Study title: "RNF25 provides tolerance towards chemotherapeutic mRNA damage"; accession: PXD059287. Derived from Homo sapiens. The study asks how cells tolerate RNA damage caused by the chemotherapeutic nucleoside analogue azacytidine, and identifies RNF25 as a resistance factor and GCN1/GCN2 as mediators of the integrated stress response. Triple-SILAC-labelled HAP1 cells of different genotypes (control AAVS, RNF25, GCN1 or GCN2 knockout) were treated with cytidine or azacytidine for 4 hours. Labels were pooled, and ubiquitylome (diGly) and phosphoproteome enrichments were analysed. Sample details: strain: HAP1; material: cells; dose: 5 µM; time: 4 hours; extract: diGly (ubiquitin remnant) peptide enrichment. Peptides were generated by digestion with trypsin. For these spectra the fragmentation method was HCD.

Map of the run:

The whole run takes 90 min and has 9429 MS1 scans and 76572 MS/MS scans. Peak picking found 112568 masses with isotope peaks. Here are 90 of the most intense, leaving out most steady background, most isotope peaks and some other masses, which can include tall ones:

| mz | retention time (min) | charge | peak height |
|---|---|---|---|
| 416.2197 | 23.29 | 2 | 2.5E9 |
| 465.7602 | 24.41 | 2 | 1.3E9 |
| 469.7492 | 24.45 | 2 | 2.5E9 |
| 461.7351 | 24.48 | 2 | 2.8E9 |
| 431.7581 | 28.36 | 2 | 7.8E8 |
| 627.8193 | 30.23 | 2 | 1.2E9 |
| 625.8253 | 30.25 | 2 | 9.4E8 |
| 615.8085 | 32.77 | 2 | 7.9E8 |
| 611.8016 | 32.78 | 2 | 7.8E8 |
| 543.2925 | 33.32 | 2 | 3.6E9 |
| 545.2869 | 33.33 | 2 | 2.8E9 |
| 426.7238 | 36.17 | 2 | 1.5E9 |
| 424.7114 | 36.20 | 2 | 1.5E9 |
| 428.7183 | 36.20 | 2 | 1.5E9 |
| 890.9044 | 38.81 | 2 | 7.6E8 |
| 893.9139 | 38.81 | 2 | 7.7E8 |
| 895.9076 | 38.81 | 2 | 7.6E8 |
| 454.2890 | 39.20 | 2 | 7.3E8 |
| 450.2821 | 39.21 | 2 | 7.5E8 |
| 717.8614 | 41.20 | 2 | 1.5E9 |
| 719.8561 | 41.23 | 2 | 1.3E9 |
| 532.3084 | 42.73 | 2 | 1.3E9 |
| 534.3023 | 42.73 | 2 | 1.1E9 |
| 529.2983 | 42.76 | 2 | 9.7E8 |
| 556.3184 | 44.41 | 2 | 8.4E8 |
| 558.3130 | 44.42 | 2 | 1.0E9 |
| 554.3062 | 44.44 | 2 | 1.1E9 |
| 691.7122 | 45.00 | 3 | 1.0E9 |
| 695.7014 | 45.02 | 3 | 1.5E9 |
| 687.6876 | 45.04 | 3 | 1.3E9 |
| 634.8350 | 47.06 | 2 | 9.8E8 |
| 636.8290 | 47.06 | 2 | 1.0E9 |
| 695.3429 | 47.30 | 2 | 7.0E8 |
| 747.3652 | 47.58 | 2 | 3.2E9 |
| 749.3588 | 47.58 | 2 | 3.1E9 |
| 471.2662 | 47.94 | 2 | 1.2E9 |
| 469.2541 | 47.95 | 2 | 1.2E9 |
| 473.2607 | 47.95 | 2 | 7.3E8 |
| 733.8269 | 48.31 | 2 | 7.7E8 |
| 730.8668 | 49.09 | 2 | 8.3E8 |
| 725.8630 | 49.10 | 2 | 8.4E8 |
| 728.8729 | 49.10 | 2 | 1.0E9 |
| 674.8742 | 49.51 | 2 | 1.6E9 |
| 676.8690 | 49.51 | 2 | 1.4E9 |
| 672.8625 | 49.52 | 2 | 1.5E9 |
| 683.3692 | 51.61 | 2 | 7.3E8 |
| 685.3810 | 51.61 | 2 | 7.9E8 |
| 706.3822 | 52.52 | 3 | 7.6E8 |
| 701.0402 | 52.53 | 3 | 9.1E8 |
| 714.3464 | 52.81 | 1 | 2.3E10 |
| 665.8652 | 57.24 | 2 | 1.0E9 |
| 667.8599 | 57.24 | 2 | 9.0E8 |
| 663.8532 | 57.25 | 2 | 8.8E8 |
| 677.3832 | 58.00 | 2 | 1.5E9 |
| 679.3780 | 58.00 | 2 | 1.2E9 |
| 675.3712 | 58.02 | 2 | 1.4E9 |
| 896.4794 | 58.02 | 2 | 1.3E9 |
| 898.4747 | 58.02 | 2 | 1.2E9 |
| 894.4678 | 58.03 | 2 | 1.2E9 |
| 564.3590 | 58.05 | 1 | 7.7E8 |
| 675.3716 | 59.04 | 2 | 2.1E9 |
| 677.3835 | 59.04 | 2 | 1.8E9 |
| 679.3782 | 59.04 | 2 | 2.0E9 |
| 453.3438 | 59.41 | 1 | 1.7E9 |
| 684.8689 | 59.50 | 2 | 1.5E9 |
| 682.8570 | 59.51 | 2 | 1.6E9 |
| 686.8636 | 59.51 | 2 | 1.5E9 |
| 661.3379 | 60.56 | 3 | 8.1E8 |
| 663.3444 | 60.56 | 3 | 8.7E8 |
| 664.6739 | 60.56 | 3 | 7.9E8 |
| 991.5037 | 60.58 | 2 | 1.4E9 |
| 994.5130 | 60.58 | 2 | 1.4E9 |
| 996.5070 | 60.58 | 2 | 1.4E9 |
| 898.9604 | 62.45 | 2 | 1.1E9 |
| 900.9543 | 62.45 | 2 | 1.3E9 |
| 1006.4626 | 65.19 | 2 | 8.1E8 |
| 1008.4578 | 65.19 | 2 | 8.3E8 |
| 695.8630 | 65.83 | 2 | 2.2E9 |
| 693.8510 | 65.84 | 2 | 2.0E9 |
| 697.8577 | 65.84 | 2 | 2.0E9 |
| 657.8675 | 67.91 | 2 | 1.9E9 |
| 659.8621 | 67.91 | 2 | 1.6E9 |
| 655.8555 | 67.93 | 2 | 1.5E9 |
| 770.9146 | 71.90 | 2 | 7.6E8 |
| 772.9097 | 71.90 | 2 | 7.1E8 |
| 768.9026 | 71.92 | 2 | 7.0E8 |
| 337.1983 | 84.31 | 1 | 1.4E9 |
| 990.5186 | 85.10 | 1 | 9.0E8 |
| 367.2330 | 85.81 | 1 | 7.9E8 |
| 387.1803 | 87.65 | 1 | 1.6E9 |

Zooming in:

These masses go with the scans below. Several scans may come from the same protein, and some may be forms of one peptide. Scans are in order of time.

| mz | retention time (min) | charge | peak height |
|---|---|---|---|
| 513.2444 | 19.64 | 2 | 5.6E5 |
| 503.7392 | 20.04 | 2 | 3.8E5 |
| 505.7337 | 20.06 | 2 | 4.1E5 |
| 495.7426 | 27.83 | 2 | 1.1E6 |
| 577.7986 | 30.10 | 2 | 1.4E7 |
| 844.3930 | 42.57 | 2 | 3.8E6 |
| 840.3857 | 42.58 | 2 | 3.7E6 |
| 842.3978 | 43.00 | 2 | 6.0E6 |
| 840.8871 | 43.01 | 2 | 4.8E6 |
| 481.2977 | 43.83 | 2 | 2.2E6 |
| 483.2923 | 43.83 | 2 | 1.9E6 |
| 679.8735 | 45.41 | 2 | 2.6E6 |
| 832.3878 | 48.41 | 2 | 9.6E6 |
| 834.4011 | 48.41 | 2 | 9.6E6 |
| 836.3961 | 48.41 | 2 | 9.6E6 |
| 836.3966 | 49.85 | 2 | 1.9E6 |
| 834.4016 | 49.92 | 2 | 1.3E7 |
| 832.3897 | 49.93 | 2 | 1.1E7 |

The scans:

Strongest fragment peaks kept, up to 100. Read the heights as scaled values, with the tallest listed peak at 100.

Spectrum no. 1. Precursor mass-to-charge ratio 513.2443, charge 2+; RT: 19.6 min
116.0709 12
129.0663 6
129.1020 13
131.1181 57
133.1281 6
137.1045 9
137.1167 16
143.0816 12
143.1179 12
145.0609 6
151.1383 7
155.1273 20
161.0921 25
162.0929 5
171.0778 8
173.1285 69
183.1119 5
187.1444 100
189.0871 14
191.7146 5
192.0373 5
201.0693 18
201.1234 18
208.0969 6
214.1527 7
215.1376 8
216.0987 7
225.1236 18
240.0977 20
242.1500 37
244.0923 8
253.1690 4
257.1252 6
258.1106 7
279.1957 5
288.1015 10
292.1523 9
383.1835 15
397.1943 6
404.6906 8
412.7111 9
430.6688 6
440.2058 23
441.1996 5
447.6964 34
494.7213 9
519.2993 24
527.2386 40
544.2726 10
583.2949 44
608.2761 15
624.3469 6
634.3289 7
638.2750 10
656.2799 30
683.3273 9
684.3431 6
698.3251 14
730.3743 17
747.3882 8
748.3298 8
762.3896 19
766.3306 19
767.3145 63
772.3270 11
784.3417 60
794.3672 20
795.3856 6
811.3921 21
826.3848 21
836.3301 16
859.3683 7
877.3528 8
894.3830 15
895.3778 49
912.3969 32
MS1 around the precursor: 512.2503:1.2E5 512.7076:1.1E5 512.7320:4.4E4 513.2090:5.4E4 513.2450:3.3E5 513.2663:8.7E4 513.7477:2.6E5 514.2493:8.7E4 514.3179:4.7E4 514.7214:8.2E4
Annotation: 155.1273 y1, 383.1835 y2, 440.2058 y3, 527.2386 y4, 656.2799 y5, 784.3417 y6, 912.3969 y7, 242.1500 b2, 137.1167 y1-H2O, 638.2750 y5-H2O, 766.3306 y6-H2O, 767.3145 y6-NH3, 894.3830 y7-H2O, 895.3778 y7-NH3, 447.6964 y7-H2O++, 225.1236 b2-NH3, 214.1527 a2
Proposed sequence: IQQESGC[+125.0477]K[+8.0142] (fairly high, 90%)
Source protein: Far upstream element-binding protein 1 (FUBP1, Q96AE4)

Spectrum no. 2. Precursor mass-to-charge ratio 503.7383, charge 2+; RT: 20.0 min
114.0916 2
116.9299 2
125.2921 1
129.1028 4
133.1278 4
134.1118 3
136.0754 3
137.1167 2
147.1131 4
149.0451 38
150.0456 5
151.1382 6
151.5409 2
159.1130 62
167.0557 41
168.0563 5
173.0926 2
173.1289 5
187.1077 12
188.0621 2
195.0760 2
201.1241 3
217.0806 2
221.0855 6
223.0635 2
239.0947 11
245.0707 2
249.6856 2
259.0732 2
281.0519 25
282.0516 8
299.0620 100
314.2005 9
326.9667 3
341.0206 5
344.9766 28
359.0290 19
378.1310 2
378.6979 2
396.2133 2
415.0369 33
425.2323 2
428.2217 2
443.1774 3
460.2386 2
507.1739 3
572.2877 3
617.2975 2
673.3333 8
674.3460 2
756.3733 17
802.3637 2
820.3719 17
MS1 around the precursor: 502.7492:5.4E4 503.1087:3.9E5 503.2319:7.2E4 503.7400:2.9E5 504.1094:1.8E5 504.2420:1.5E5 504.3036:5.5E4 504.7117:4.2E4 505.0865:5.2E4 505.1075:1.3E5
Annotation: 151.1382 y1, 314.2005 y2, 572.2877 y4, 673.3333 y5, 820.3719 y6, 187.1077 b2, 133.1278 y1-H2O, 134.1118 y1-NH3, 425.2323 y3-H2O, 756.3733 y6-CH4SO, 802.3637 y6-H2O, 159.1130 a2, 378.1310 internal M[+15.9949]TE, 507.1739 internal M[+15.9949]TEE, 136.0754 imm(Y)
Proposed sequence: SVM[+15.9949]TEEYK[+4.0251] (fairly high, 85%)
Source protein: Far upstream element-binding protein 1 (FUBP1, Q96AE4)

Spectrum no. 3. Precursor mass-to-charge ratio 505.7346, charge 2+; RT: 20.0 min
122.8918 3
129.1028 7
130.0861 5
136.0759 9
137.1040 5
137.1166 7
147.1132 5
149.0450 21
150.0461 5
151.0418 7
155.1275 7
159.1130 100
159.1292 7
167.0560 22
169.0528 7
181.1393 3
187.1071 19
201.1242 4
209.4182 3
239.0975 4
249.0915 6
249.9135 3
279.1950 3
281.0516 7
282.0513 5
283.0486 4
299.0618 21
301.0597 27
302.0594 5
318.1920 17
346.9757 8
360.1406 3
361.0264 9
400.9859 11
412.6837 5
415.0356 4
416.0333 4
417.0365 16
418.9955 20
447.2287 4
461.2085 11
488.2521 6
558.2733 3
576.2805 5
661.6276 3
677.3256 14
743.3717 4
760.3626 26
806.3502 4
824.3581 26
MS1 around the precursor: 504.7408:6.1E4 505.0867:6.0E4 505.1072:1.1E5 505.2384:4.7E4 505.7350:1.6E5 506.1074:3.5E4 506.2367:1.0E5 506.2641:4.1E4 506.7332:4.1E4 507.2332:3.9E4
Compared with scan 2, the neutral mass is about 3.99 Da heavier. The peaks in common include that scan's b2. Shifted by that mass: scan 2's y1 to 155.1275, y2 to 318.1920, y4 to 576.2805, y5 to 677.3256, y6 to 824.3581.
Annotation: 155.1275 y1, 318.1920 y2, 447.2287 y3, 576.2805 y4, 677.3256 y5, 824.3581 y6, 412.6837 y6++, 187.1071 b2, 137.1166 y1-H2O, 558.2733 y4-H2O, 760.3626 y6-CH4SO, 806.3502 y6-H2O, 159.1130 a2, 249.0915 internal M[+15.9949]T, 360.1406 internal TEE, 136.0759 imm(Y)
Proposed sequence: SVM[+15.9949]TEEYK[+8.0142] (high, 99%)
Source protein: Far upstream element-binding protein 1 (FUBP1, Q96AE4)

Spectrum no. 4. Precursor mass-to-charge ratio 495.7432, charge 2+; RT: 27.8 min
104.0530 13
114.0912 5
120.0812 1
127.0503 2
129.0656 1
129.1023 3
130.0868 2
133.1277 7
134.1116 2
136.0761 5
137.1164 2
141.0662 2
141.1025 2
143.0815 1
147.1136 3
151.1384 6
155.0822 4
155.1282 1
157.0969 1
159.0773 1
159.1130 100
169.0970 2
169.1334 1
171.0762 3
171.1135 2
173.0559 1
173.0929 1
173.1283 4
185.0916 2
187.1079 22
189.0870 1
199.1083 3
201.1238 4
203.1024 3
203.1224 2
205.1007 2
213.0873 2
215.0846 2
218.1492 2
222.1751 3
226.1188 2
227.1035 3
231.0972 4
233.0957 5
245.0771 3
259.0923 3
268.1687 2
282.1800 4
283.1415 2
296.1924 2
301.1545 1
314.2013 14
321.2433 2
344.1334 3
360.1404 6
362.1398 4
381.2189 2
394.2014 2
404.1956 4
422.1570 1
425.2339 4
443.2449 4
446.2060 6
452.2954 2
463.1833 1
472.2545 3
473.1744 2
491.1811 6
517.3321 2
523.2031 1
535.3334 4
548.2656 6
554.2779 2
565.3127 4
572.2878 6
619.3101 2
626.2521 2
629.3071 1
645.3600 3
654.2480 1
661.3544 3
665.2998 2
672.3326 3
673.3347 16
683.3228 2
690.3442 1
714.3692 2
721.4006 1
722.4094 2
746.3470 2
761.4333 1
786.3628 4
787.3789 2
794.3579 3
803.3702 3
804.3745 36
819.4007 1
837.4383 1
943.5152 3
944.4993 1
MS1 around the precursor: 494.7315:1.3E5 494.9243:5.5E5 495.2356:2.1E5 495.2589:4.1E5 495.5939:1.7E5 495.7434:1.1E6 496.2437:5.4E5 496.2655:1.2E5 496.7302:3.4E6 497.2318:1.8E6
Compared with scan 2, the neutral mass is about 15.99 Da lighter. Recurring here: that scan's b2, y1, y2, y4 and y5. Moved by the same mass: that scan's y6 to 804.3745.
Annotation: 151.1384 y1, 314.2013 y2, 443.2449 y3, 572.2878 y4, 673.3347 y5, 804.3745 y6, 187.1079 b2, 133.1277 y1-H2O, 134.1116 y1-NH3, 296.1924 y2-H2O, 425.2339 y3-H2O, 554.2779 y4-H2O, 786.3628 y6-H2O, 169.0970 b2-H2O, 159.1130 a2, 203.1024 internal TE-CO, 205.1007 internal MT-CO, 213.0873 internal TE-H2O, 215.0846 internal MT-H2O, 231.0972 internal TE, 233.0957 internal MT, 259.0923 internal EE, 360.1404 internal TEE, 362.1398 internal MTE, 422.1570 internal EEY, 491.1811 internal MTEE, 523.2031 internal TEEY, 104.0530 imm(M), 136.0761 imm(Y)
Proposed sequence: SVMTEEYK[+4.0251] (high, 99%)
Source protein: Far upstream element-binding protein 1 (FUBP1, Q96AE4)

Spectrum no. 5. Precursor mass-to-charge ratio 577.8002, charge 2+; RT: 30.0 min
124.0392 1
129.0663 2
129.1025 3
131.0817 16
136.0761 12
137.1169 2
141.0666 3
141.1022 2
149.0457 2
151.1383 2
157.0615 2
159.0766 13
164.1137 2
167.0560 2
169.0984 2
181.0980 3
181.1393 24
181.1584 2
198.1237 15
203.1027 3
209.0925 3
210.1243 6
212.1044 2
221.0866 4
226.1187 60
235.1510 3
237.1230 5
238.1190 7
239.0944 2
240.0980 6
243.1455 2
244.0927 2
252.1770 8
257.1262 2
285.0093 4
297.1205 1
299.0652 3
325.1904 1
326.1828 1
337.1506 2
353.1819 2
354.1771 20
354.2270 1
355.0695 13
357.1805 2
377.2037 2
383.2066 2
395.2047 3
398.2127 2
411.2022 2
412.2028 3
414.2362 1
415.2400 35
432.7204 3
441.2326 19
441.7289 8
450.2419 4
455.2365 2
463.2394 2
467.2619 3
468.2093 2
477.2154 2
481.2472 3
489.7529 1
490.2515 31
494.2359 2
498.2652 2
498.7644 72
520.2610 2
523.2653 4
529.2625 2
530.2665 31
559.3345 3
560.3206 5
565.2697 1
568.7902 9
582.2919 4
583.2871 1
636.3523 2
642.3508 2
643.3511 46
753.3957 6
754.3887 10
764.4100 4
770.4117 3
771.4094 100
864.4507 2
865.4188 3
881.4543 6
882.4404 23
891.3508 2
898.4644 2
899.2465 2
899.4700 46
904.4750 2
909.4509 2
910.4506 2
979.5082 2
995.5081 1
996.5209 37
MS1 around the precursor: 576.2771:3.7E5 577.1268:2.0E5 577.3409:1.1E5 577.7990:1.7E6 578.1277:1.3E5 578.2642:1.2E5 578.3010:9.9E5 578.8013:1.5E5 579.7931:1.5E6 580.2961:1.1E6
Annotation: 181.1393 y1, 252.1770 y2, 415.2400 y3, 530.2665 y4, 643.3511 y5, 771.4094 y6, 899.4700 y7, 450.2419 y7++, 996.5209 y8, 498.7644 y8++, 159.0766 b2, 164.1137 y1-NH3, 235.1510 y2-NH3, 398.2127 y3-NH3, 753.3957 y6-H2O, 754.3887 y6-NH3, 377.2037 y6-H2O++, 881.4543 y7-H2O, 882.4404 y7-NH3, 441.2326 y7-H2O++, 441.7289 y7-NH3++, 490.2515 y8-NH3++, 141.0666 b2-H2O, 238.1190 b3-H2O, 494.2359 b5-H2O, 131.0817 a2, 568.7902 prec-H2O++, 198.1237 internal PQ-CO, 226.1187 internal PQ, 257.1262 internal QQ, 354.1771 internal PQQ, 467.2619 internal PQQI, 582.2919 internal PQQID, 136.0761 imm(Y)
Proposed sequence: GTPQQIDYAR[+6.0201] (high, 99%)
Source protein: Far upstream element-binding protein 1 (FUBP1, Q96AE4)

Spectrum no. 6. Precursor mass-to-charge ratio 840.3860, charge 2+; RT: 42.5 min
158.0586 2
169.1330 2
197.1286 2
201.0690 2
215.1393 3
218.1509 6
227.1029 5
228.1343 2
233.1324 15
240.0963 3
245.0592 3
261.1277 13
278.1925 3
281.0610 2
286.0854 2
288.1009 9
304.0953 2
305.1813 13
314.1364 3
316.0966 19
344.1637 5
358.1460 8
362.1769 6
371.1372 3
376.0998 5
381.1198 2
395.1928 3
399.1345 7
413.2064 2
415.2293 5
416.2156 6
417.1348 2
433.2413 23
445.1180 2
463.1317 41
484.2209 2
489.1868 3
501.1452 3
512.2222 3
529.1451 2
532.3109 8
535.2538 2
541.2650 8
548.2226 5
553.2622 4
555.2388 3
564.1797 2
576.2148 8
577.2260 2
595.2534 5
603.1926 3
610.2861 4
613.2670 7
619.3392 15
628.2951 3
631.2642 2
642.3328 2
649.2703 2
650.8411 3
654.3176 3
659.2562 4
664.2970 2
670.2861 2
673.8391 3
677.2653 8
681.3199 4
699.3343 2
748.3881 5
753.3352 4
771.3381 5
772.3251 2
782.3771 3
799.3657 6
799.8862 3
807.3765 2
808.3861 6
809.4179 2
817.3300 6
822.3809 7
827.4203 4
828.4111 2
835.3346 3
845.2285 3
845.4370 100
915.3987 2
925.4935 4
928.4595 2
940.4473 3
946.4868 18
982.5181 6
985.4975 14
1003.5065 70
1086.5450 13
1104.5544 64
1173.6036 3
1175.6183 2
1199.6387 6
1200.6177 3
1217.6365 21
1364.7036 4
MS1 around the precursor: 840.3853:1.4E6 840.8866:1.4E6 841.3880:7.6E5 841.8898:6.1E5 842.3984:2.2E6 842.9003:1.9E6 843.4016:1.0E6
Annotation: 218.1509 y2, 305.1813 y3, 433.2413 y4, 532.3109 y5, 619.3392 y6, 748.3881 y7, 845.4370 y8, 946.4868 y9, 1003.5065 y10, 1104.5544 y11, 1217.6365 y12, 316.0966 b2, 463.1317 b3, 576.2148 b4, 677.2653 b5, 835.3346 b7, 415.2293 y4-H2O, 416.2156 y4-NH3, 827.4203 y8-H2O, 828.4111 y8-NH3, 985.4975 y10-H2O, 1086.5450 y11-H2O, 1199.6387 y12-H2O, 1200.6177 y12-NH3, 673.8391 y13-H2O++, 399.1345 b3-CH4SO, 445.1180 b3-H2O, 613.2670 b5-CH4SO, 659.2562 b5-H2O, 670.2861 b6-CH4SO, 771.3381 b7-CH4SO, 817.3300 b7-H2O, 288.1009 a2, 548.2226 a4, 649.2703 a5, 808.3861 prec-CH4SO++, 197.1286 internal LT-H2O, 215.1393 internal LT, 227.1029 internal PE, 228.1343 internal VQ, 233.1324 internal M[+15.9949]L-CO, 261.1277 internal M[+15.9949]L, 314.1364 internal PES, 344.1637 internal M[+15.9949]LT-H2O, 362.1769 internal M[+15.9949]LT, 376.0998 internal C[+125.0477]M[+15.9949], 413.2064 internal PESV, 489.1868 internal C[+125.0477]M[+15.9949]L, 541.2650 internal PESVQ, 628.2951 internal PESVQS
Proposed sequence: SC[+125.0477]M[+15.9949]LTGTPESVQSAK (fairly high, 90%)
Source protein: Far upstream element-binding protein 1 (FUBP1, Q96AE4)

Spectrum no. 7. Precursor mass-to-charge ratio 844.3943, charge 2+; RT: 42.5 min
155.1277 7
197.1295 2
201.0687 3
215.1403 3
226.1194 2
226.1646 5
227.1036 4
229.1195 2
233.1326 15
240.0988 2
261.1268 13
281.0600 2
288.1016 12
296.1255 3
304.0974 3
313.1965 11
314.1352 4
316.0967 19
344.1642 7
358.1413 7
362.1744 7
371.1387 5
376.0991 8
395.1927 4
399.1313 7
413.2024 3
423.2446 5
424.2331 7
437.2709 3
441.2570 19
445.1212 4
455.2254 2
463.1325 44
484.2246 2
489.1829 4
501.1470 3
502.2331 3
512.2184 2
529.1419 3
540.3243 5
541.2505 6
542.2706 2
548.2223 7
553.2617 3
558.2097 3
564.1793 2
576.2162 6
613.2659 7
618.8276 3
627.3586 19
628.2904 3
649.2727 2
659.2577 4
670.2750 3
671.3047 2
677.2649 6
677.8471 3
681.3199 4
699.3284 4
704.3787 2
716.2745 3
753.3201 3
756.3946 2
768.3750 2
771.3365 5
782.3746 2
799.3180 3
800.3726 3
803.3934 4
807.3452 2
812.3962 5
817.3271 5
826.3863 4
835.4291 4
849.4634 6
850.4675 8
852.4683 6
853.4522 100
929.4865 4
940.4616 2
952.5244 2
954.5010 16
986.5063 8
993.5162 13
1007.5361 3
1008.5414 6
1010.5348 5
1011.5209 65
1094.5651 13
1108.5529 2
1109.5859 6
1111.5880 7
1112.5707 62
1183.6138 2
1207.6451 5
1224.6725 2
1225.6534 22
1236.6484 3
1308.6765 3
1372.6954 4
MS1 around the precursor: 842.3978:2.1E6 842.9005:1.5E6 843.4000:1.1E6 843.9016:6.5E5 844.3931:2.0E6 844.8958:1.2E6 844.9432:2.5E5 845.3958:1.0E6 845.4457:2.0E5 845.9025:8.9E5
Relative to scan 6, the neutral mass is about 8.02 Da heavier. The peaks in common include that scan's b2, b3, b4 and b5. Moved by the same mass: scan 6's y2 to 226.1646, y3 to 313.1965, y4 to 441.2570, y5 to 540.3243, y6 to 627.3586.
Annotation: 155.1277 y1, 226.1646 y2, 313.1965 y3, 441.2570 y4, 540.3243 y5, 627.3586 y6, 756.3946 y7, 853.4522 y8, 954.5010 y9, 1011.5209 y10, 1112.5707 y11, 1225.6534 y12, 1372.6954 y13, 316.0967 b2, 463.1325 b3, 576.2162 b4, 677.2649 b5, 423.2446 y4-H2O, 424.2331 y4-NH3, 993.5162 y10-H2O, 1094.5651 y11-H2O, 1207.6451 y12-H2O, 677.8471 y13-H2O++, 399.1313 b3-CH4SO, 445.1212 b3-H2O, 512.2184 b4-CH4SO, 558.2097 b4-H2O, 613.2659 b5-CH4SO, 659.2577 b5-H2O, 716.2745 b6-H2O, 771.3365 b7-CH4SO, 817.3271 b7-H2O, 288.1016 a2, 548.2223 a4, 649.2727 a5, 812.3962 prec-CH4SO++, 197.1295 internal LT-H2O, 215.1403 internal LT, 227.1036 internal PE, 233.1326 internal M[+15.9949]L-CO, 261.1268 internal M[+15.9949]L, 296.1255 internal PES-H2O, 314.1352 internal PES, 344.1642 internal M[+15.9949]LT-H2O, 362.1744 internal M[+15.9949]LT, 376.0991 internal C[+125.0477]M[+15.9949], 413.2024 internal PESV, 489.1829 internal C[+125.0477]M[+15.9949]L, 628.2904 internal PESVQS
Proposed sequence: SC[+125.0477]M[+15.9949]LTGTPESVQSAK[+8.0142] (fairly high, 90%)
Source protein: Far upstream element-binding protein 1 (FUBP1, Q96AE4)

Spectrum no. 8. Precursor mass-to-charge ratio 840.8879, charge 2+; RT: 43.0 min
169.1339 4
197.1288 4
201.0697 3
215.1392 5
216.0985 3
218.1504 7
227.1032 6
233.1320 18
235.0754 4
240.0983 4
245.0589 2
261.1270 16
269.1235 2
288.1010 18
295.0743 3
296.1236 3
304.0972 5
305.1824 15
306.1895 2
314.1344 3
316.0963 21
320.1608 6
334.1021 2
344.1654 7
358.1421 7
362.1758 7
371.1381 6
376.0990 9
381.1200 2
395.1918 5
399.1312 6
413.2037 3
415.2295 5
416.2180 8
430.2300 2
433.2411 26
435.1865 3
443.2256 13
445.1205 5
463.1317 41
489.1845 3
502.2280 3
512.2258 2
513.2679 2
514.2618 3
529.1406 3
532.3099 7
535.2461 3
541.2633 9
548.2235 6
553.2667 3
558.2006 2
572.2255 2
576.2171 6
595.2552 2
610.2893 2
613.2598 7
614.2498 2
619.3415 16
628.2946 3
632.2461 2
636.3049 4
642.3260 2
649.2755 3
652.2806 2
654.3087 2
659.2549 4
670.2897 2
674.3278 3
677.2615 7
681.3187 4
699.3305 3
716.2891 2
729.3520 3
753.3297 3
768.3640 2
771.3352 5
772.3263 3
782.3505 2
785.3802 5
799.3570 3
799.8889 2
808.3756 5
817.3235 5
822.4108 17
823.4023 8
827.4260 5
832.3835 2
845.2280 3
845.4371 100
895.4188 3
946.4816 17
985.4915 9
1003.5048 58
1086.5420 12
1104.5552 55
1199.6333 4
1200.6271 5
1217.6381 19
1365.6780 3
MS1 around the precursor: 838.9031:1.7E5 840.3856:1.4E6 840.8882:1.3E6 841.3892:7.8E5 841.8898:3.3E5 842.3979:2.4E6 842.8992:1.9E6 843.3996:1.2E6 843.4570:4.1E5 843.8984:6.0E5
Annotation: 218.1504 y2, 305.1824 y3, 433.2411 y4, 532.3099 y5, 619.3415 y6, 845.4371 y8, 946.4816 y9, 1003.5048 y10, 1104.5552 y11, 1217.6381 y12, 316.0963 b2, 463.1317 b3, 576.2171 b4, 677.2615 b5, 415.2295 y4-H2O, 416.2180 y4-NH3, 827.4260 y8-H2O, 985.4915 y10-H2O, 1086.5420 y11-H2O, 1199.6333 y12-H2O, 674.3278 y13-NH3++, 399.1312 b3-CH4SO, 445.1205 b3-H2O, 558.2006 b4-H2O, 659.2549 b5-H2O, 670.2897 b6-CH4SO, 771.3352 b7-CH4SO, 817.3235 b7-H2O, 288.1010 a2, 548.2235 a4, 197.1288 internal LT-H2O, 215.1392 internal LT, 216.0985 internal QS, 227.1032 internal PE, 233.1320 internal M[+15.9949]L-CO, 261.1270 internal M[+15.9949]L, 296.1236 internal PES-H2O, 314.1344 internal PES, 344.1654 internal M[+15.9949]LT-H2O, 362.1758 internal M[+15.9949]LT, 376.0990 internal C[+125.0477]M[+15.9949], 413.2037 internal PESV, 489.1845 internal C[+125.0477]M[+15.9949]L, 541.2633 internal PESVQ, 628.2946 internal PESVQS, 1200.6271 y12-H2O isotope
Proposed sequence: SC[+125.0477]M[+15.9949]LTGTPESVQSAK as its M+1 isotope (fairly high, 90%)
Source protein: Far upstream element-binding protein 1 (FUBP1, Q96AE4)

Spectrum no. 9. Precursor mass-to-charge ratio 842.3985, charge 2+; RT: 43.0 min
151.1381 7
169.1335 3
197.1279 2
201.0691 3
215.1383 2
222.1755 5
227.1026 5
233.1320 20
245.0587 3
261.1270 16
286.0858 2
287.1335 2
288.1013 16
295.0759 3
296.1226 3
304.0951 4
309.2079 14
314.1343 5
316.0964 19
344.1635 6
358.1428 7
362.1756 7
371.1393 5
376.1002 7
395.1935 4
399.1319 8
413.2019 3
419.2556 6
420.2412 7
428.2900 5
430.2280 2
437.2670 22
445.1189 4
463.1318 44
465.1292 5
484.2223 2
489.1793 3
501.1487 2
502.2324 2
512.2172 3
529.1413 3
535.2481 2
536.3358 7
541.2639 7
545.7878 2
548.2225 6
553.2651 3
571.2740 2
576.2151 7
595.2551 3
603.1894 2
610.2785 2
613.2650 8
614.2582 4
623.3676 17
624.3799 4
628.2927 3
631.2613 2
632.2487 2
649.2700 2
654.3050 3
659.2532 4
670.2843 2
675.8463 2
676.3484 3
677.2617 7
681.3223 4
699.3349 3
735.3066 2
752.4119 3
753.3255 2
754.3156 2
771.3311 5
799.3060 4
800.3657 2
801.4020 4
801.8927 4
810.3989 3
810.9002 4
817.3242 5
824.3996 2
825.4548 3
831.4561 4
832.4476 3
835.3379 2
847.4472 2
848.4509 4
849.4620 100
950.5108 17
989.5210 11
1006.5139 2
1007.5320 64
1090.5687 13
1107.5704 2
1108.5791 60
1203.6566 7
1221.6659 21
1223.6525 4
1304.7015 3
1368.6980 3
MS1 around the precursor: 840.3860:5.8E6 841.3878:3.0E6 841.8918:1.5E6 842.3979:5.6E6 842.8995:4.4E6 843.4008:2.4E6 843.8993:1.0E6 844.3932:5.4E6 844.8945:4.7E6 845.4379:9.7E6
Against scan 6, this peptide measures about 4.03 Da heavier. Shared peaks include scan 6's b2, b3, b4, b5 and b7. Moved by the same mass: that scan's y2 to 222.1755, y3 to 309.2079, y4 to 437.2670, y5 to 536.3358, y6 to 623.3676.
Annotation: 151.1381 y1, 222.1755 y2, 309.2079 y3, 437.2670 y4, 536.3358 y5, 623.3676 y6, 752.4119 y7, 849.4620 y8, 950.5108 y9, 1007.5320 y10, 1108.5791 y11, 1221.6659 y12, 1368.6980 y13, 316.0964 b2, 463.1318 b3, 576.2151 b4, 677.2617 b5, 835.3379 b7, 419.2556 y4-H2O, 420.2412 y4-NH3, 831.4561 y8-H2O, 989.5210 y10-H2O, 1090.5687 y11-H2O, 545.7878 y11-H2O++, 1203.6566 y12-H2O, 1304.7015 y13-CH4SO, 675.8463 y13-H2O++, 399.1319 b3-CH4SO, 445.1189 b3-H2O, 512.2172 b4-CH4SO, 613.2650 b5-CH4SO, 659.2532 b5-H2O, 670.2843 b6-CH4SO, 771.3311 b7-CH4SO, 817.3242 b7-H2O, 288.1013 a2, 548.2225 a4, 649.2700 a5, 810.3989 prec-CH4SO++, 197.1279 internal LT-H2O, 215.1383 internal LT, 227.1026 internal PE, 233.1320 internal M[+15.9949]L-CO, 261.1270 internal M[+15.9949]L, 287.1335 internal QSA, 296.1226 internal PES-H2O, 314.1343 internal PES, 344.1635 internal M[+15.9949]LT-H2O, 362.1756 internal M[+15.9949]LT, 376.1002 internal C[+125.0477]M[+15.9949], 413.2019 internal PESV, 541.2639 internal PESVQ, 628.2927 internal PESVQS, 676.3484 y13-H2O++ isotope, 810.9002 prec-CH4SO++ isotope
Proposed sequence: SC[+125.0477]M[+15.9949]LTGTPESVQSAK[+4.0251] (fairly high, 90%)
Source protein: Far upstream element-binding protein 1 (FUBP1, Q96AE4)

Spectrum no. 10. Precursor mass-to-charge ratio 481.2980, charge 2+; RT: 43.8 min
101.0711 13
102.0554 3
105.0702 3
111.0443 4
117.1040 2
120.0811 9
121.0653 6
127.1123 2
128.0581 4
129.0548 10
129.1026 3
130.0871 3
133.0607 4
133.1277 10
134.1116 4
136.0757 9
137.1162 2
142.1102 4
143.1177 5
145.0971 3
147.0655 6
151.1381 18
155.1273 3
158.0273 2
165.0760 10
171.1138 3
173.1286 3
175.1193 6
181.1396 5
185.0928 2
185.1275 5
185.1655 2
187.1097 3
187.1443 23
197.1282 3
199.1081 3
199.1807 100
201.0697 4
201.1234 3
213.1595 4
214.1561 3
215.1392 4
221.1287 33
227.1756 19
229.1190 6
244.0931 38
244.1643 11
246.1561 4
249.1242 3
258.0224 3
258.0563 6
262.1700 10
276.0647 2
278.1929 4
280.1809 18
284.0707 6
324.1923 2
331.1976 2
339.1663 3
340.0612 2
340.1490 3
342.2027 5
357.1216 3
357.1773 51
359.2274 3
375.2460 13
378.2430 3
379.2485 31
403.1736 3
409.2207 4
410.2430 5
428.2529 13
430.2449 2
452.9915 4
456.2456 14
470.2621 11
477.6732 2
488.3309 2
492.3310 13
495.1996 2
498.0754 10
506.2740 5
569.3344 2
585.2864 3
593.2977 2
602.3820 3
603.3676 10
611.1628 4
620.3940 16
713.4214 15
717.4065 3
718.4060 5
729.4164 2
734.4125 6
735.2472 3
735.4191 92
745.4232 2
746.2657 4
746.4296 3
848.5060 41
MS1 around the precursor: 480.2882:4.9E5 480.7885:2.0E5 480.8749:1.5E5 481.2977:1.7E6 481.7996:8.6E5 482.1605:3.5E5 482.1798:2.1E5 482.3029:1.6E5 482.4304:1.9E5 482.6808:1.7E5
Annotation: 151.1381 y1, 280.1809 y2, 379.2485 y3, 492.3310 y4, 620.3940 y5, 735.4191 y6, 848.5060 y7, 227.1756 b2, 342.2027 b3, 470.2621 b4, 133.1277 y1-H2O, 134.1116 y1-NH3, 262.1700 y2-H2O, 602.3820 y5-H2O, 603.3676 y5-NH3, 717.4065 y6-H2O, 324.1923 b3-H2O, 199.1807 a2, 185.1655 internal IV-CO, 201.1234 internal LD-CO, 213.1595 internal IV, 229.1190 internal LD, 244.0931 internal DQ, 357.1773 internal LDQ, 456.2456 internal DQIV, 101.0711 imm(Q), 102.0554 imm(E)
Proposed sequence: LLDQIVEK[+4.0251] (high, 99%)
Source protein: Far upstream element-binding protein 1 (FUBP1, Q96AE4)

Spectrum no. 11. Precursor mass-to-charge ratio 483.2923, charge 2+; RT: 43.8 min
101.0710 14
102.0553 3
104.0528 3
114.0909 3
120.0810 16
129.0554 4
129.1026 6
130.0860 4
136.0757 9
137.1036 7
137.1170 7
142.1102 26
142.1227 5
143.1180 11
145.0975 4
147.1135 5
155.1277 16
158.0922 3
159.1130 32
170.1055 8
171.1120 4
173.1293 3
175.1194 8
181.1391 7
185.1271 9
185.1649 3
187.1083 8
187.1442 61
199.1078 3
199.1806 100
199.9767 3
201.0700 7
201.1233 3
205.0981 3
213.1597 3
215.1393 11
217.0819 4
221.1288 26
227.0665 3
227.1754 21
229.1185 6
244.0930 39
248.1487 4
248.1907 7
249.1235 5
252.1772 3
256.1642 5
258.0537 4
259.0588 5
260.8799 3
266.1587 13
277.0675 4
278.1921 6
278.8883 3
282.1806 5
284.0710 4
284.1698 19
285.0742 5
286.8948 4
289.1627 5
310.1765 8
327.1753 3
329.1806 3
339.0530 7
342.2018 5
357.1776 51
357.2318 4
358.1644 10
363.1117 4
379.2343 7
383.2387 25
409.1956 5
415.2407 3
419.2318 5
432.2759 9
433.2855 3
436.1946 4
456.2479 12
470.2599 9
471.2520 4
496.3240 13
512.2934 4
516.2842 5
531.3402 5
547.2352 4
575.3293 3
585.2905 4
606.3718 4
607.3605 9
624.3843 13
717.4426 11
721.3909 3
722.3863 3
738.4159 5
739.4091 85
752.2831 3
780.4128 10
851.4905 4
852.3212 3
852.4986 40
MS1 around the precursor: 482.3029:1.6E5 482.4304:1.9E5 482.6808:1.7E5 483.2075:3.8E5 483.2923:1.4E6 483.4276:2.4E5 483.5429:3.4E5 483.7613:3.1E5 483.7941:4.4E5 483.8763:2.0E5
Against scan 10, this peptide measures about 3.99 Da heavier. The peaks in common include that scan's b2, b3 and b4. Moved by the same mass: scan 10's y1 to 155.1277, y2 to 284.1698, y3 to 383.2387, y4 to 496.3240, y5 to 624.3843.
Annotation: 155.1277 y1, 284.1698 y2, 383.2387 y3, 496.3240 y4, 624.3843 y5, 739.4091 y6, 852.4986 y7, 227.1754 b2, 342.2018 b3, 470.2599 b4, 137.1170 y1-H2O, 266.1587 y2-H2O, 606.3718 y5-H2O, 607.3605 y5-NH3, 721.3909 y6-H2O, 722.3863 y6-NH3, 199.1806 a2, 357.1776 internal LDQ, 456.2479 internal DQIV, 101.0710 imm(Q), 102.0553 imm(E)
Proposed sequence: LLDQIVEK[+8.0142] (high, 99%)
Source protein: Far upstream element-binding protein 1 (FUBP1, Q96AE4)

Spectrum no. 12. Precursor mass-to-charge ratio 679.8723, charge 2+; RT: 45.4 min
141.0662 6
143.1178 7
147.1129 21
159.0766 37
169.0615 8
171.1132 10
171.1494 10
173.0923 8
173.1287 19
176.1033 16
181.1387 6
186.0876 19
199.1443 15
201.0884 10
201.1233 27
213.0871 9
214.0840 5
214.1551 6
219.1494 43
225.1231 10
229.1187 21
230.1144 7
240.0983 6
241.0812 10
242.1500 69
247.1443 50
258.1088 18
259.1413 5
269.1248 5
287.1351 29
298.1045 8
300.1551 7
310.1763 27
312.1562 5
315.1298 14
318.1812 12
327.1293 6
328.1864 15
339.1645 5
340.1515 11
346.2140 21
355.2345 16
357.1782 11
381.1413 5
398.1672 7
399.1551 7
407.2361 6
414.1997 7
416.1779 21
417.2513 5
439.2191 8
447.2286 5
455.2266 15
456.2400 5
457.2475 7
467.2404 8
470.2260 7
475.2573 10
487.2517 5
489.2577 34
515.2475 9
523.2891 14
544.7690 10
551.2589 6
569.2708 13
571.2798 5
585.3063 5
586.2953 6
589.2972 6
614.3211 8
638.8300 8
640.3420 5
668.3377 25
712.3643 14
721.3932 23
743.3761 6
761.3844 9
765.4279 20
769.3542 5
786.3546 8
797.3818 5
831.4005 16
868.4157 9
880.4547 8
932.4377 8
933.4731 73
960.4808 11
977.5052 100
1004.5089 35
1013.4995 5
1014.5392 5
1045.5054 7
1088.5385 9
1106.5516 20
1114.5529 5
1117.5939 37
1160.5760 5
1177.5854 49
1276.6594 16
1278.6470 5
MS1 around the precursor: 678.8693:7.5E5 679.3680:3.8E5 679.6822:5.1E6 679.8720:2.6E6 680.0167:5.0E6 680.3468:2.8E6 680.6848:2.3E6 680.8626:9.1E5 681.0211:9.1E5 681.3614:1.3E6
Annotation: 181.1387 y1, 407.2361 y3, 721.3932 y7, 933.4731 y9, 467.2404 y9++, 1004.5089 y10, 1117.5939 y11, 242.1500 b2, 355.2345 b3, 614.3211 y12-H2O++, 225.1231 b2-NH3, 214.1551 a2
Proposed sequence: IQIAPDSGGLPER[+6.0201] (high, 99%)
Source protein: Far upstream element-binding protein 1 (FUBP1, Q96AE4)

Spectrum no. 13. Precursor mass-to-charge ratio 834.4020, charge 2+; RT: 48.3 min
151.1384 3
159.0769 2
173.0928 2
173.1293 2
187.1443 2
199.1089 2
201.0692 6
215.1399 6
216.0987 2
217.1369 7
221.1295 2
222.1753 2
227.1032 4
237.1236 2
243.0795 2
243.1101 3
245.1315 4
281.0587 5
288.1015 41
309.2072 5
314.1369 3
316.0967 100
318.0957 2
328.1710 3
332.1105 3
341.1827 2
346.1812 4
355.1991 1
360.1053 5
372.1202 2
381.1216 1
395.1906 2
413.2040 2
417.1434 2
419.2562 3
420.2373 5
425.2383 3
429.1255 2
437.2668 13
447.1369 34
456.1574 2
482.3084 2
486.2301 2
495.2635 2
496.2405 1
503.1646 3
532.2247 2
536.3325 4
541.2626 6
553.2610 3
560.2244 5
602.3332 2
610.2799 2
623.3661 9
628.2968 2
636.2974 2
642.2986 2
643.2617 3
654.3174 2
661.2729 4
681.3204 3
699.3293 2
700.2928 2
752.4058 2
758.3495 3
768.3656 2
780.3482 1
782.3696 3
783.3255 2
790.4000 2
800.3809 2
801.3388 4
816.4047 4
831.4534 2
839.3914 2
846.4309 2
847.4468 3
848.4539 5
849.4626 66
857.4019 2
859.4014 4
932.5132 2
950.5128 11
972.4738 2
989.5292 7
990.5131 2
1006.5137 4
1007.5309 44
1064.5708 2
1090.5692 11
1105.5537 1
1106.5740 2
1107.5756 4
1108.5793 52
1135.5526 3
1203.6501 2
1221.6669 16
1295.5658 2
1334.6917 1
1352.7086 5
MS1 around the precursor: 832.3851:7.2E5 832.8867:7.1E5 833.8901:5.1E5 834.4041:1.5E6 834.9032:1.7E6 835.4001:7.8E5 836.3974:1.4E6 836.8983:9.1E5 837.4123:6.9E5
Against scan 9, this peptide measures about 15.99 Da lighter. Recurring here: that scan's y5, y6, y7, y8, y9, y10, y11 and y12. Shifted by that mass: scan 9's b3 to 447.1369, b4 to 560.2244, b5 to 661.2729, y13 to 1352.7086.
Annotation: 151.1384 y1, 222.1753 y2, 309.2072 y3, 437.2668 y4, 536.3325 y5, 623.3661 y6, 752.4058 y7, 849.4626 y8, 425.2383 y8++, 950.5128 y9, 1007.5309 y10, 1108.5793 y11, 1221.6669 y12, 1352.7086 y13, 316.0967 b2, 447.1369 b3, 560.2244 b4, 661.2729 b5, 419.2562 y4-H2O, 420.2373 y4-NH3, 831.4534 y8-H2O, 989.5292 y10-H2O, 990.5131 y10-NH3, 495.2635 y10-H2O++, 1090.5692 y11-H2O, 1203.6501 y12-H2O, 602.3332 y12-H2O++, 1334.6917 y13-H2O, 782.3696 y14-NH3++, 429.1255 b3-H2O, 643.2617 b5-H2O, 288.1015 a2, 532.2247 a4, 159.0769 internal TG, 187.1443 internal LT-CO, 199.1089 internal TP, 215.1399 internal LT, 216.0987 internal QS, 217.1369 internal ML-CO, 227.1032 internal PE, 245.1315 internal ML, 314.1369 internal PES, 328.1710 internal MLT-H2O, 332.1105 internal C[+125.0477]M-CO, 346.1812 internal MLT, 360.1053 internal C[+125.0477]M, 413.2040 internal PESV, 541.2626 internal PESVQ, 628.2968 internal PESVQS
Proposed sequence: SC[+125.0477]MLTGTPESVQSAK[+4.0251] (fairly high, 90%)
Source protein: Far upstream element-binding protein 1 (FUBP1, Q96AE4)

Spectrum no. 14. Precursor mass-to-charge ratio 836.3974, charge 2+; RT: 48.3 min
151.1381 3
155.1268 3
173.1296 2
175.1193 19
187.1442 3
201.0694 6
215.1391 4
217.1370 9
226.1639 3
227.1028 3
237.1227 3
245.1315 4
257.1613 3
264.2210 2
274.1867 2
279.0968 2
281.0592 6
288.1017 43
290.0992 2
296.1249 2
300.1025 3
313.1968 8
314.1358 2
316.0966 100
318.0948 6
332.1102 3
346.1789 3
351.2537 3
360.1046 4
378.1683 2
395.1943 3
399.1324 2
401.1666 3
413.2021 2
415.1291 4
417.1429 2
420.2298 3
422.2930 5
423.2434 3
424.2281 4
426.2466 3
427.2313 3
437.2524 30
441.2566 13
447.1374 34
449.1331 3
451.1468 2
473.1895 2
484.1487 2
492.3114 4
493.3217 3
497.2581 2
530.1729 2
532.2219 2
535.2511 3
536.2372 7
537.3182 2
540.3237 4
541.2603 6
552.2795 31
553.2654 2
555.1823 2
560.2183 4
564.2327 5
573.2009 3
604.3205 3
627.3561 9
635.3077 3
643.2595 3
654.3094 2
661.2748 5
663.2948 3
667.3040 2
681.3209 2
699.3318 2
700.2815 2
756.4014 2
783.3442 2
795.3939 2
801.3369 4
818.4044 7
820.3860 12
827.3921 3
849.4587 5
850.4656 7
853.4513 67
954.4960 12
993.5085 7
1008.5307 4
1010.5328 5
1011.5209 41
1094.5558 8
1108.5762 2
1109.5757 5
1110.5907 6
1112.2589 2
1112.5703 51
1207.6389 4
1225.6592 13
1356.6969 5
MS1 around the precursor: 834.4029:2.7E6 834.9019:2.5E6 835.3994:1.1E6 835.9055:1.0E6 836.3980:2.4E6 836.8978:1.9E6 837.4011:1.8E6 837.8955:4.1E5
Relative to scan 7, this peptide measures about 15.99 Da lighter. The peaks in common include that scan's y5, y6, y7, y8, y9, y10, y11 and y12. Shifted by that mass: scan 7's b3 to 447.1374, b4 to 560.2183, b5 to 661.2748, y13 to 1356.6969.
Annotation: 155.1268 y1, 226.1639 y2, 313.1968 y3, 441.2566 y4, 540.3237 y5, 627.3561 y6, 756.4014 y7, 853.4513 y8, 427.2313 y8++, 954.4960 y9, 1011.5209 y10, 1112.5703 y11, 1225.6592 y12, 1356.6969 y13, 316.0966 b2, 447.1374 b3, 560.2183 b4, 661.2748 b5, 423.2434 y4-H2O, 424.2281 y4-NH3, 993.5085 y10-H2O, 497.2581 y10-H2O++, 1094.5558 y11-H2O, 1207.6389 y12-H2O, 604.3205 y12-H2O++, 643.2595 b5-H2O, 700.2815 b6-H2O, 801.3369 b7-H2O, 288.1017 a2, 827.3921 prec-H2O++, 187.1442 internal LT-CO, 215.1391 internal LT, 217.1370 internal ML-CO, 227.1028 internal PE, 245.1315 internal ML, 296.1249 internal PES-H2O, 314.1358 internal PES, 332.1102 internal C[+125.0477]M-CO, 346.1789 internal MLT, 360.1046 internal C[+125.0477]M, 413.2021 internal PESV, 473.1895 internal C[+125.0477]ML, 541.2603 internal PESVQ
Proposed sequence: SC[+125.0477]MLTGTPESVQSAK[+8.0142] (fairly high, 90%)
Source protein: Far upstream element-binding protein 1 (FUBP1, Q96AE4)

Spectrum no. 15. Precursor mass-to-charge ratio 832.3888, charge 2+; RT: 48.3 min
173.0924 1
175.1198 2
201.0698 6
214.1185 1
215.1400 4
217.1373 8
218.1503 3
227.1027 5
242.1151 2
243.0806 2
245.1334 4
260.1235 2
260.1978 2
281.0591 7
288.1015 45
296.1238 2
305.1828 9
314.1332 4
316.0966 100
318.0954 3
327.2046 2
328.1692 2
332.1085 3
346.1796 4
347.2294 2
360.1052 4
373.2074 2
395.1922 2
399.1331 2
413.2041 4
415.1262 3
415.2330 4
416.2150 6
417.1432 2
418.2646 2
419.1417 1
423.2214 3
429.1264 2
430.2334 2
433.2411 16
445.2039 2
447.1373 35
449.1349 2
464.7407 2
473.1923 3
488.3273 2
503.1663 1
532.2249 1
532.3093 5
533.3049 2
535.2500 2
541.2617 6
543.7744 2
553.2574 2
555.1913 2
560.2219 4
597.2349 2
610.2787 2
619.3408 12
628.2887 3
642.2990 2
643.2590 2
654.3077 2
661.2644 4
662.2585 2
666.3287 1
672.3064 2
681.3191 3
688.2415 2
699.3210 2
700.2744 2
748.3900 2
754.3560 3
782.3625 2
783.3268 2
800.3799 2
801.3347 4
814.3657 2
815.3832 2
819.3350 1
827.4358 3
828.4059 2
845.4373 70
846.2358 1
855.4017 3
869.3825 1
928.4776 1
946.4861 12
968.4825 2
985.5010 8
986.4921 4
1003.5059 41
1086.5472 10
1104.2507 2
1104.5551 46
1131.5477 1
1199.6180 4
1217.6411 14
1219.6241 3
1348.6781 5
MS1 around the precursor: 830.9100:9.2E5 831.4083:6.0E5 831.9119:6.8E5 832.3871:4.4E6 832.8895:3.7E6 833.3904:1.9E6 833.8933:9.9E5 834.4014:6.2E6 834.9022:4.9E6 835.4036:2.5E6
Against scan 13, the neutral mass is about 4.03 Da lighter. Recurring here: scan 13's b2, b3, b4 and b5. Moved by the same mass: scan 13's y2 to 218.1503, y3 to 305.1828, y4 to 433.2411, y5 to 532.3093, y6 to 619.3408.
Annotation: 218.1503 y2, 305.1828 y3, 433.2411 y4, 532.3093 y5, 619.3408 y6, 748.3900 y7, 845.4373 y8, 423.2214 y8++, 946.4861 y9, 1003.5059 y10, 1104.5551 y11, 1217.6411 y12, 1348.6781 y13, 316.0966 b2, 447.1373 b3, 560.2219 b4, 661.2644 b5, 819.3350 b7, 415.2330 y4-H2O, 416.2150 y4-NH3, 828.4059 y8-NH3, 928.4776 y9-H2O, 464.7407 y9-H2O++, 985.5010 y10-H2O, 1086.5472 y11-H2O, 543.7744 y11-H2O++, 1199.6180 y12-H2O, 666.3287 y13-NH3++, 429.1264 b3-H2O, 643.2590 b5-H2O, 700.2744 b6-H2O, 801.3347 b7-H2O, 288.1015 a2, 419.1417 a3, 532.2249 a4, 215.1400 internal LT, 217.1373 internal ML-CO, 227.1027 internal PE, 242.1151 internal TGT-H2O, 245.1334 internal ML, 260.1235 internal TGT, 296.1238 internal PES-H2O, 314.1332 internal PES, 328.1692 internal MLT-H2O, 332.1085 internal C[+125.0477]M-CO, 346.1796 internal MLT, 360.1052 internal C[+125.0477]M, 373.2074 internal LTGT, 413.2041 internal PESV, 473.1923 internal C[+125.0477]ML, 541.2617 internal PESVQ
Proposed sequence: SC[+125.0477]MLTGTPESVQSAK (fairly high, 90%)
Source protein: Far upstream element-binding protein 1 (FUBP1, Q96AE4)

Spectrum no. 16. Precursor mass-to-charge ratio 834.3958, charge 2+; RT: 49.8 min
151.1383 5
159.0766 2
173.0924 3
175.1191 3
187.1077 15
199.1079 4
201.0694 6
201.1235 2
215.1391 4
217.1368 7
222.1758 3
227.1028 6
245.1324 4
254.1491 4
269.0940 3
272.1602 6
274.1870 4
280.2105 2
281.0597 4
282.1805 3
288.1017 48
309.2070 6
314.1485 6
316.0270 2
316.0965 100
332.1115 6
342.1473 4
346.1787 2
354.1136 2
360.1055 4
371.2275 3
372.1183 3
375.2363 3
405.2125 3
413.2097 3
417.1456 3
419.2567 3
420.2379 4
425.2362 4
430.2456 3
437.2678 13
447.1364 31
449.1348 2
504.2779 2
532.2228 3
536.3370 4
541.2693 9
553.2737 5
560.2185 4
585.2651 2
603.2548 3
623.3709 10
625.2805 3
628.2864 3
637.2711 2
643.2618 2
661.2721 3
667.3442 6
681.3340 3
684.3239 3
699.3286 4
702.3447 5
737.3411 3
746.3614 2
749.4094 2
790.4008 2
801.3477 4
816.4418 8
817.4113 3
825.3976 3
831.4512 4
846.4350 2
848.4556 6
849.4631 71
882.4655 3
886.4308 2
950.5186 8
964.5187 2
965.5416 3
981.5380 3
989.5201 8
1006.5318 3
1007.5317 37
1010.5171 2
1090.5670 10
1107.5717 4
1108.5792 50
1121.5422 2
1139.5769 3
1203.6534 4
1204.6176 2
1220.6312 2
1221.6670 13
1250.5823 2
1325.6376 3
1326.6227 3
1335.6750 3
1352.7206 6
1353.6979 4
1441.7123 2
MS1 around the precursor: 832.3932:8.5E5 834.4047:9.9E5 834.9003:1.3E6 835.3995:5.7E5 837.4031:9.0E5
Same precursor as scan 13, but 2 min later. Shared peaks include scan 13's y6, y8, y8++, y9, y10, y11, y12 and y13.
Annotation: 151.1383 y1, 222.1758 y2, 309.2070 y3, 437.2678 y4, 536.3370 y5, 623.3709 y6, 849.4631 y8, 425.2362 y8++, 950.5186 y9, 1007.5317 y10, 504.2779 y10++, 1108.5792 y11, 1221.6670 y12, 1352.7206 y13, 316.0965 b2, 447.1364 b3, 560.2185 b4, 661.2721 b5, 419.2567 y4-H2O, 420.2379 y4-NH3, 831.4512 y8-H2O, 989.5201 y10-H2O, 1090.5670 y11-H2O, 1203.6534 y12-H2O, 1335.6750 y13-NH3, 643.2618 b5-H2O, 288.1017 a2, 825.3976 prec-H2O++, 159.0766 internal TG, 187.1077 internal SV, 199.1079 internal TP, 215.1391 internal LT, 217.1368 internal ML-CO, 227.1028 internal PE, 245.1324 internal ML, 254.1491 internal LTG-H2O, 272.1602 internal LTG, 332.1115 internal C[+125.0477]M-CO, 346.1787 internal MLT, 360.1055 internal C[+125.0477]M
Proposed sequence: SC[+125.0477]MLTGTPESVQSAK[+4.0251] (fairly high, 90%)
Source protein: Far upstream element-binding protein 1 (FUBP1, Q96AE4)

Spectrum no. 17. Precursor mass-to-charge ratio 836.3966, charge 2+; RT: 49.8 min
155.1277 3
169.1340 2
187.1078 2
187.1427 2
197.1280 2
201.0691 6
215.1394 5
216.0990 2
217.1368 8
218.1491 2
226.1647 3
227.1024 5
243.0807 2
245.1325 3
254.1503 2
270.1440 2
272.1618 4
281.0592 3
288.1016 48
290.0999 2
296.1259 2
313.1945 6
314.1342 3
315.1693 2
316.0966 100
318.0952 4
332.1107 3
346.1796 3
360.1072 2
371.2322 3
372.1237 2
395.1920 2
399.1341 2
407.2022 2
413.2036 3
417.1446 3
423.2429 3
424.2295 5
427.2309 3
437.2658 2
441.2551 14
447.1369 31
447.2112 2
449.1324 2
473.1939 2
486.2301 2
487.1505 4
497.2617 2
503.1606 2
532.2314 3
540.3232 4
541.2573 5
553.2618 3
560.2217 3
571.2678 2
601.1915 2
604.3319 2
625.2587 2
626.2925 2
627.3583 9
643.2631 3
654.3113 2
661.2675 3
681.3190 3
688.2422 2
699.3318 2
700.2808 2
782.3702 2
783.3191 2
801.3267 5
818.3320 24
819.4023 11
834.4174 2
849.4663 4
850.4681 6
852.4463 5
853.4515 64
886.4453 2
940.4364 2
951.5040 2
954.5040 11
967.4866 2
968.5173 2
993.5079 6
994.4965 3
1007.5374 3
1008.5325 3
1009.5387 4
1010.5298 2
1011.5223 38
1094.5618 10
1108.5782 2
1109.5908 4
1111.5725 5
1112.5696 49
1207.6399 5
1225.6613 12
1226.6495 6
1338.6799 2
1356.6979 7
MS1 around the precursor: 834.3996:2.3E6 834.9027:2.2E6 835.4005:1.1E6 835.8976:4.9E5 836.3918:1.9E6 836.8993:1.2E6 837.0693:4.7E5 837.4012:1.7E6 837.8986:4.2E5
The same precursor as scan 14, but 2 min later. The peaks in common include scan 14's y6, y8, y8++, y9, y10, y11, y12 and y13.
Annotation: 155.1277 y1, 226.1647 y2, 313.1945 y3, 441.2551 y4, 540.3232 y5, 627.3583 y6, 853.4515 y8, 427.2309 y8++, 954.5040 y9, 1011.5223 y10, 1112.5696 y11, 1225.6613 y12, 1356.6979 y13, 316.0966 b2, 447.1369 b3, 560.2217 b4, 661.2675 b5, 423.2429 y4-H2O, 424.2295 y4-NH3, 993.5079 y10-H2O, 994.4965 y10-NH3, 497.2617 y10-H2O++, 1094.5618 y11-H2O, 1207.6399 y12-H2O, 604.3319 y12-H2O++, 1338.6799 y13-H2O, 643.2631 b5-H2O, 700.2808 b6-H2O, 801.3267 b7-H2O, 288.1016 a2, 187.1078 internal SV, 187.1427 internal LT-CO, 197.1280 internal LT-H2O, 215.1394 internal LT, 216.0990 internal QS, 217.1368 internal ML-CO, 227.1024 internal PE, 245.1325 internal ML, 254.1503 internal LTG-H2O, 272.1618 internal LTG, 296.1259 internal PES-H2O, 314.1342 internal PES, 315.1693 internal SVQ, 332.1107 internal C[+125.0477]M-CO, 346.1796 internal MLT, 360.1072 internal C[+125.0477]M, 413.2036 internal PESV
Proposed sequence: SC[+125.0477]MLTGTPESVQSAK[+8.0142] (fairly high, 90%)
Source protein: Far upstream element-binding protein 1 (FUBP1, Q96AE4)

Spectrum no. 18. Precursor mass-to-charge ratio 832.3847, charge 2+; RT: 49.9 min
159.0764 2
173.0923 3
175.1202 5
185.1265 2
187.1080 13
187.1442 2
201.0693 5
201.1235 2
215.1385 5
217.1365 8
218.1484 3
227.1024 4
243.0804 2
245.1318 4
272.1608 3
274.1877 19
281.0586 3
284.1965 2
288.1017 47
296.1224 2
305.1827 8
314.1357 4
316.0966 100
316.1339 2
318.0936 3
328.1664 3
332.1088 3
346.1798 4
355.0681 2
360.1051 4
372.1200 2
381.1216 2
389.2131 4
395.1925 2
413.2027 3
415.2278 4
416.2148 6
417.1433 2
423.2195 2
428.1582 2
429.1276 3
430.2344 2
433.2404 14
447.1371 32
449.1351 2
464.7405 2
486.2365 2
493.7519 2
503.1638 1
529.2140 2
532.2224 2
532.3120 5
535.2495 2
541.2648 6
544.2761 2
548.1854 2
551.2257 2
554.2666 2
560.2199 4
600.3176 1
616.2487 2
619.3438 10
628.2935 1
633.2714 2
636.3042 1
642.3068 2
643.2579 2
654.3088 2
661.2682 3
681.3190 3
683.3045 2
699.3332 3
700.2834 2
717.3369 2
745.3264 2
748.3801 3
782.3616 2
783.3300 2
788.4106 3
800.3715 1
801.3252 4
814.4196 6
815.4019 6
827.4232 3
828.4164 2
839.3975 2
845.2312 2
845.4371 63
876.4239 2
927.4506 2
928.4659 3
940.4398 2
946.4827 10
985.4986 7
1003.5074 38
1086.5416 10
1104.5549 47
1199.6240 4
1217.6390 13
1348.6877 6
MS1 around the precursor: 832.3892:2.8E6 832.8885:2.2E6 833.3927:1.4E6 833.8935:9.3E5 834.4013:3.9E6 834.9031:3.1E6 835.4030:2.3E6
The same precursor as scan 15, but 2 min later. The peaks in common include that scan's y7, y8, y8++, y9, y10, y11, y12 and y13.
Annotation: 218.1484 y2, 305.1827 y3, 433.2404 y4, 532.3120 y5, 619.3438 y6, 748.3801 y7, 845.4371 y8, 423.2195 y8++, 946.4827 y9, 1003.5074 y10, 1104.5549 y11, 1217.6390 y12, 1348.6877 y13, 316.0966 b2, 447.1371 b3, 560.2199 b4, 661.2682 b5, 201.1235 y2-NH3, 415.2278 y4-H2O, 416.2148 y4-NH3, 827.4232 y8-H2O, 828.4164 y8-NH3, 928.4659 y9-H2O, 464.7405 y9-H2O++, 985.4986 y10-H2O, 1086.5416 y11-H2O, 1199.6240 y12-H2O, 600.3176 y12-H2O++, 429.1276 b3-H2O, 643.2579 b5-H2O, 700.2834 b6-H2O, 801.3252 b7-H2O, 288.1017 a2, 532.2224 a4, 633.2714 a5, 159.0764 internal TG, 187.1080 internal SV, 187.1442 internal LT-CO, 215.1385 internal LT, 217.1365 internal ML-CO, 227.1024 internal PE, 245.1318 internal ML, 272.1608 internal LTG, 296.1224 internal PES-H2O, 314.1357 internal PES, 328.1664 internal MLT-H2O, 332.1088 internal C[+125.0477]M-CO, 346.1798 internal MLT, 360.1051 internal C[+125.0477]M, 413.2027 internal PESV, 541.2648 internal PESVQ, 628.2935 internal PESVQS
Proposed sequence: SC[+125.0477]MLTGTPESVQSAK (fairly high, 90%)
Source protein: Far upstream element-binding protein 1 (FUBP1, Q96AE4)

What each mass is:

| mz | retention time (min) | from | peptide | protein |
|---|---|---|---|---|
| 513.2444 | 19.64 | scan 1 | IQQESGC[+125.0477]K[+8.0142] | FUBP1 |
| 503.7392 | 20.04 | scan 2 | SVM[+15.9949]TEEYK[+4.0251] | FUBP1 |
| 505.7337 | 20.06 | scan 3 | SVM[+15.9949]TEEYK[+8.0142] | FUBP1 |
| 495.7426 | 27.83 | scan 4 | SVMTEEYK[+4.0251] | FUBP1 |
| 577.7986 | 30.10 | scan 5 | GTPQQIDYAR[+6.0201] | FUBP1 |
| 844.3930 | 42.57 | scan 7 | SC[+125.0477]M[+15.9949]LTGTPESVQSAK[+8.0142] | FUBP1 |
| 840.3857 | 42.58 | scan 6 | SC[+125.0477]M[+15.9949]LTGTPESVQSAK | FUBP1 |
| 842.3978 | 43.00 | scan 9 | SC[+125.0477]M[+15.9949]LTGTPESVQSAK[+4.0251] | FUBP1 |
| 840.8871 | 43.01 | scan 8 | SC[+125.0477]M[+15.9949]LTGTPESVQSAK as its M+1 isotope | FUBP1 |
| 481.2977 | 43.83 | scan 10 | LLDQIVEK[+4.0251] | FUBP1 |
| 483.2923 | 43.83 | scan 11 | LLDQIVEK[+8.0142] | FUBP1 |
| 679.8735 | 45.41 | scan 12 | IQIAPDSGGLPER[+6.0201] | FUBP1 |
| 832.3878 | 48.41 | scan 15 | SC[+125.0477]MLTGTPESVQSAK | FUBP1 |
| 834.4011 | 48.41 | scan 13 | SC[+125.0477]MLTGTPESVQSAK[+4.0251] | FUBP1 |
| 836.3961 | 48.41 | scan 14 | SC[+125.0477]MLTGTPESVQSAK[+8.0142] | FUBP1 |
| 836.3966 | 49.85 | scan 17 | SC[+125.0477]MLTGTPESVQSAK[+8.0142] | FUBP1 |
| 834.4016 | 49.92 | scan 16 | SC[+125.0477]MLTGTPESVQSAK[+4.0251] | FUBP1 |
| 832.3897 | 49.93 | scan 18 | SC[+125.0477]MLTGTPESVQSAK | FUBP1 |

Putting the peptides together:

- Scans 1, 2, 3, 4, 5, 6, 7, 8, 9, 10, 11, 12, 13, 14, 15, 16, 17 and 18: 6 peptides of Far upstream element-binding protein 1 (FUBP1, Q96AE4). These scans cover residues 99-106, 126-161, 163-170 and 431-440 of its 644 residues.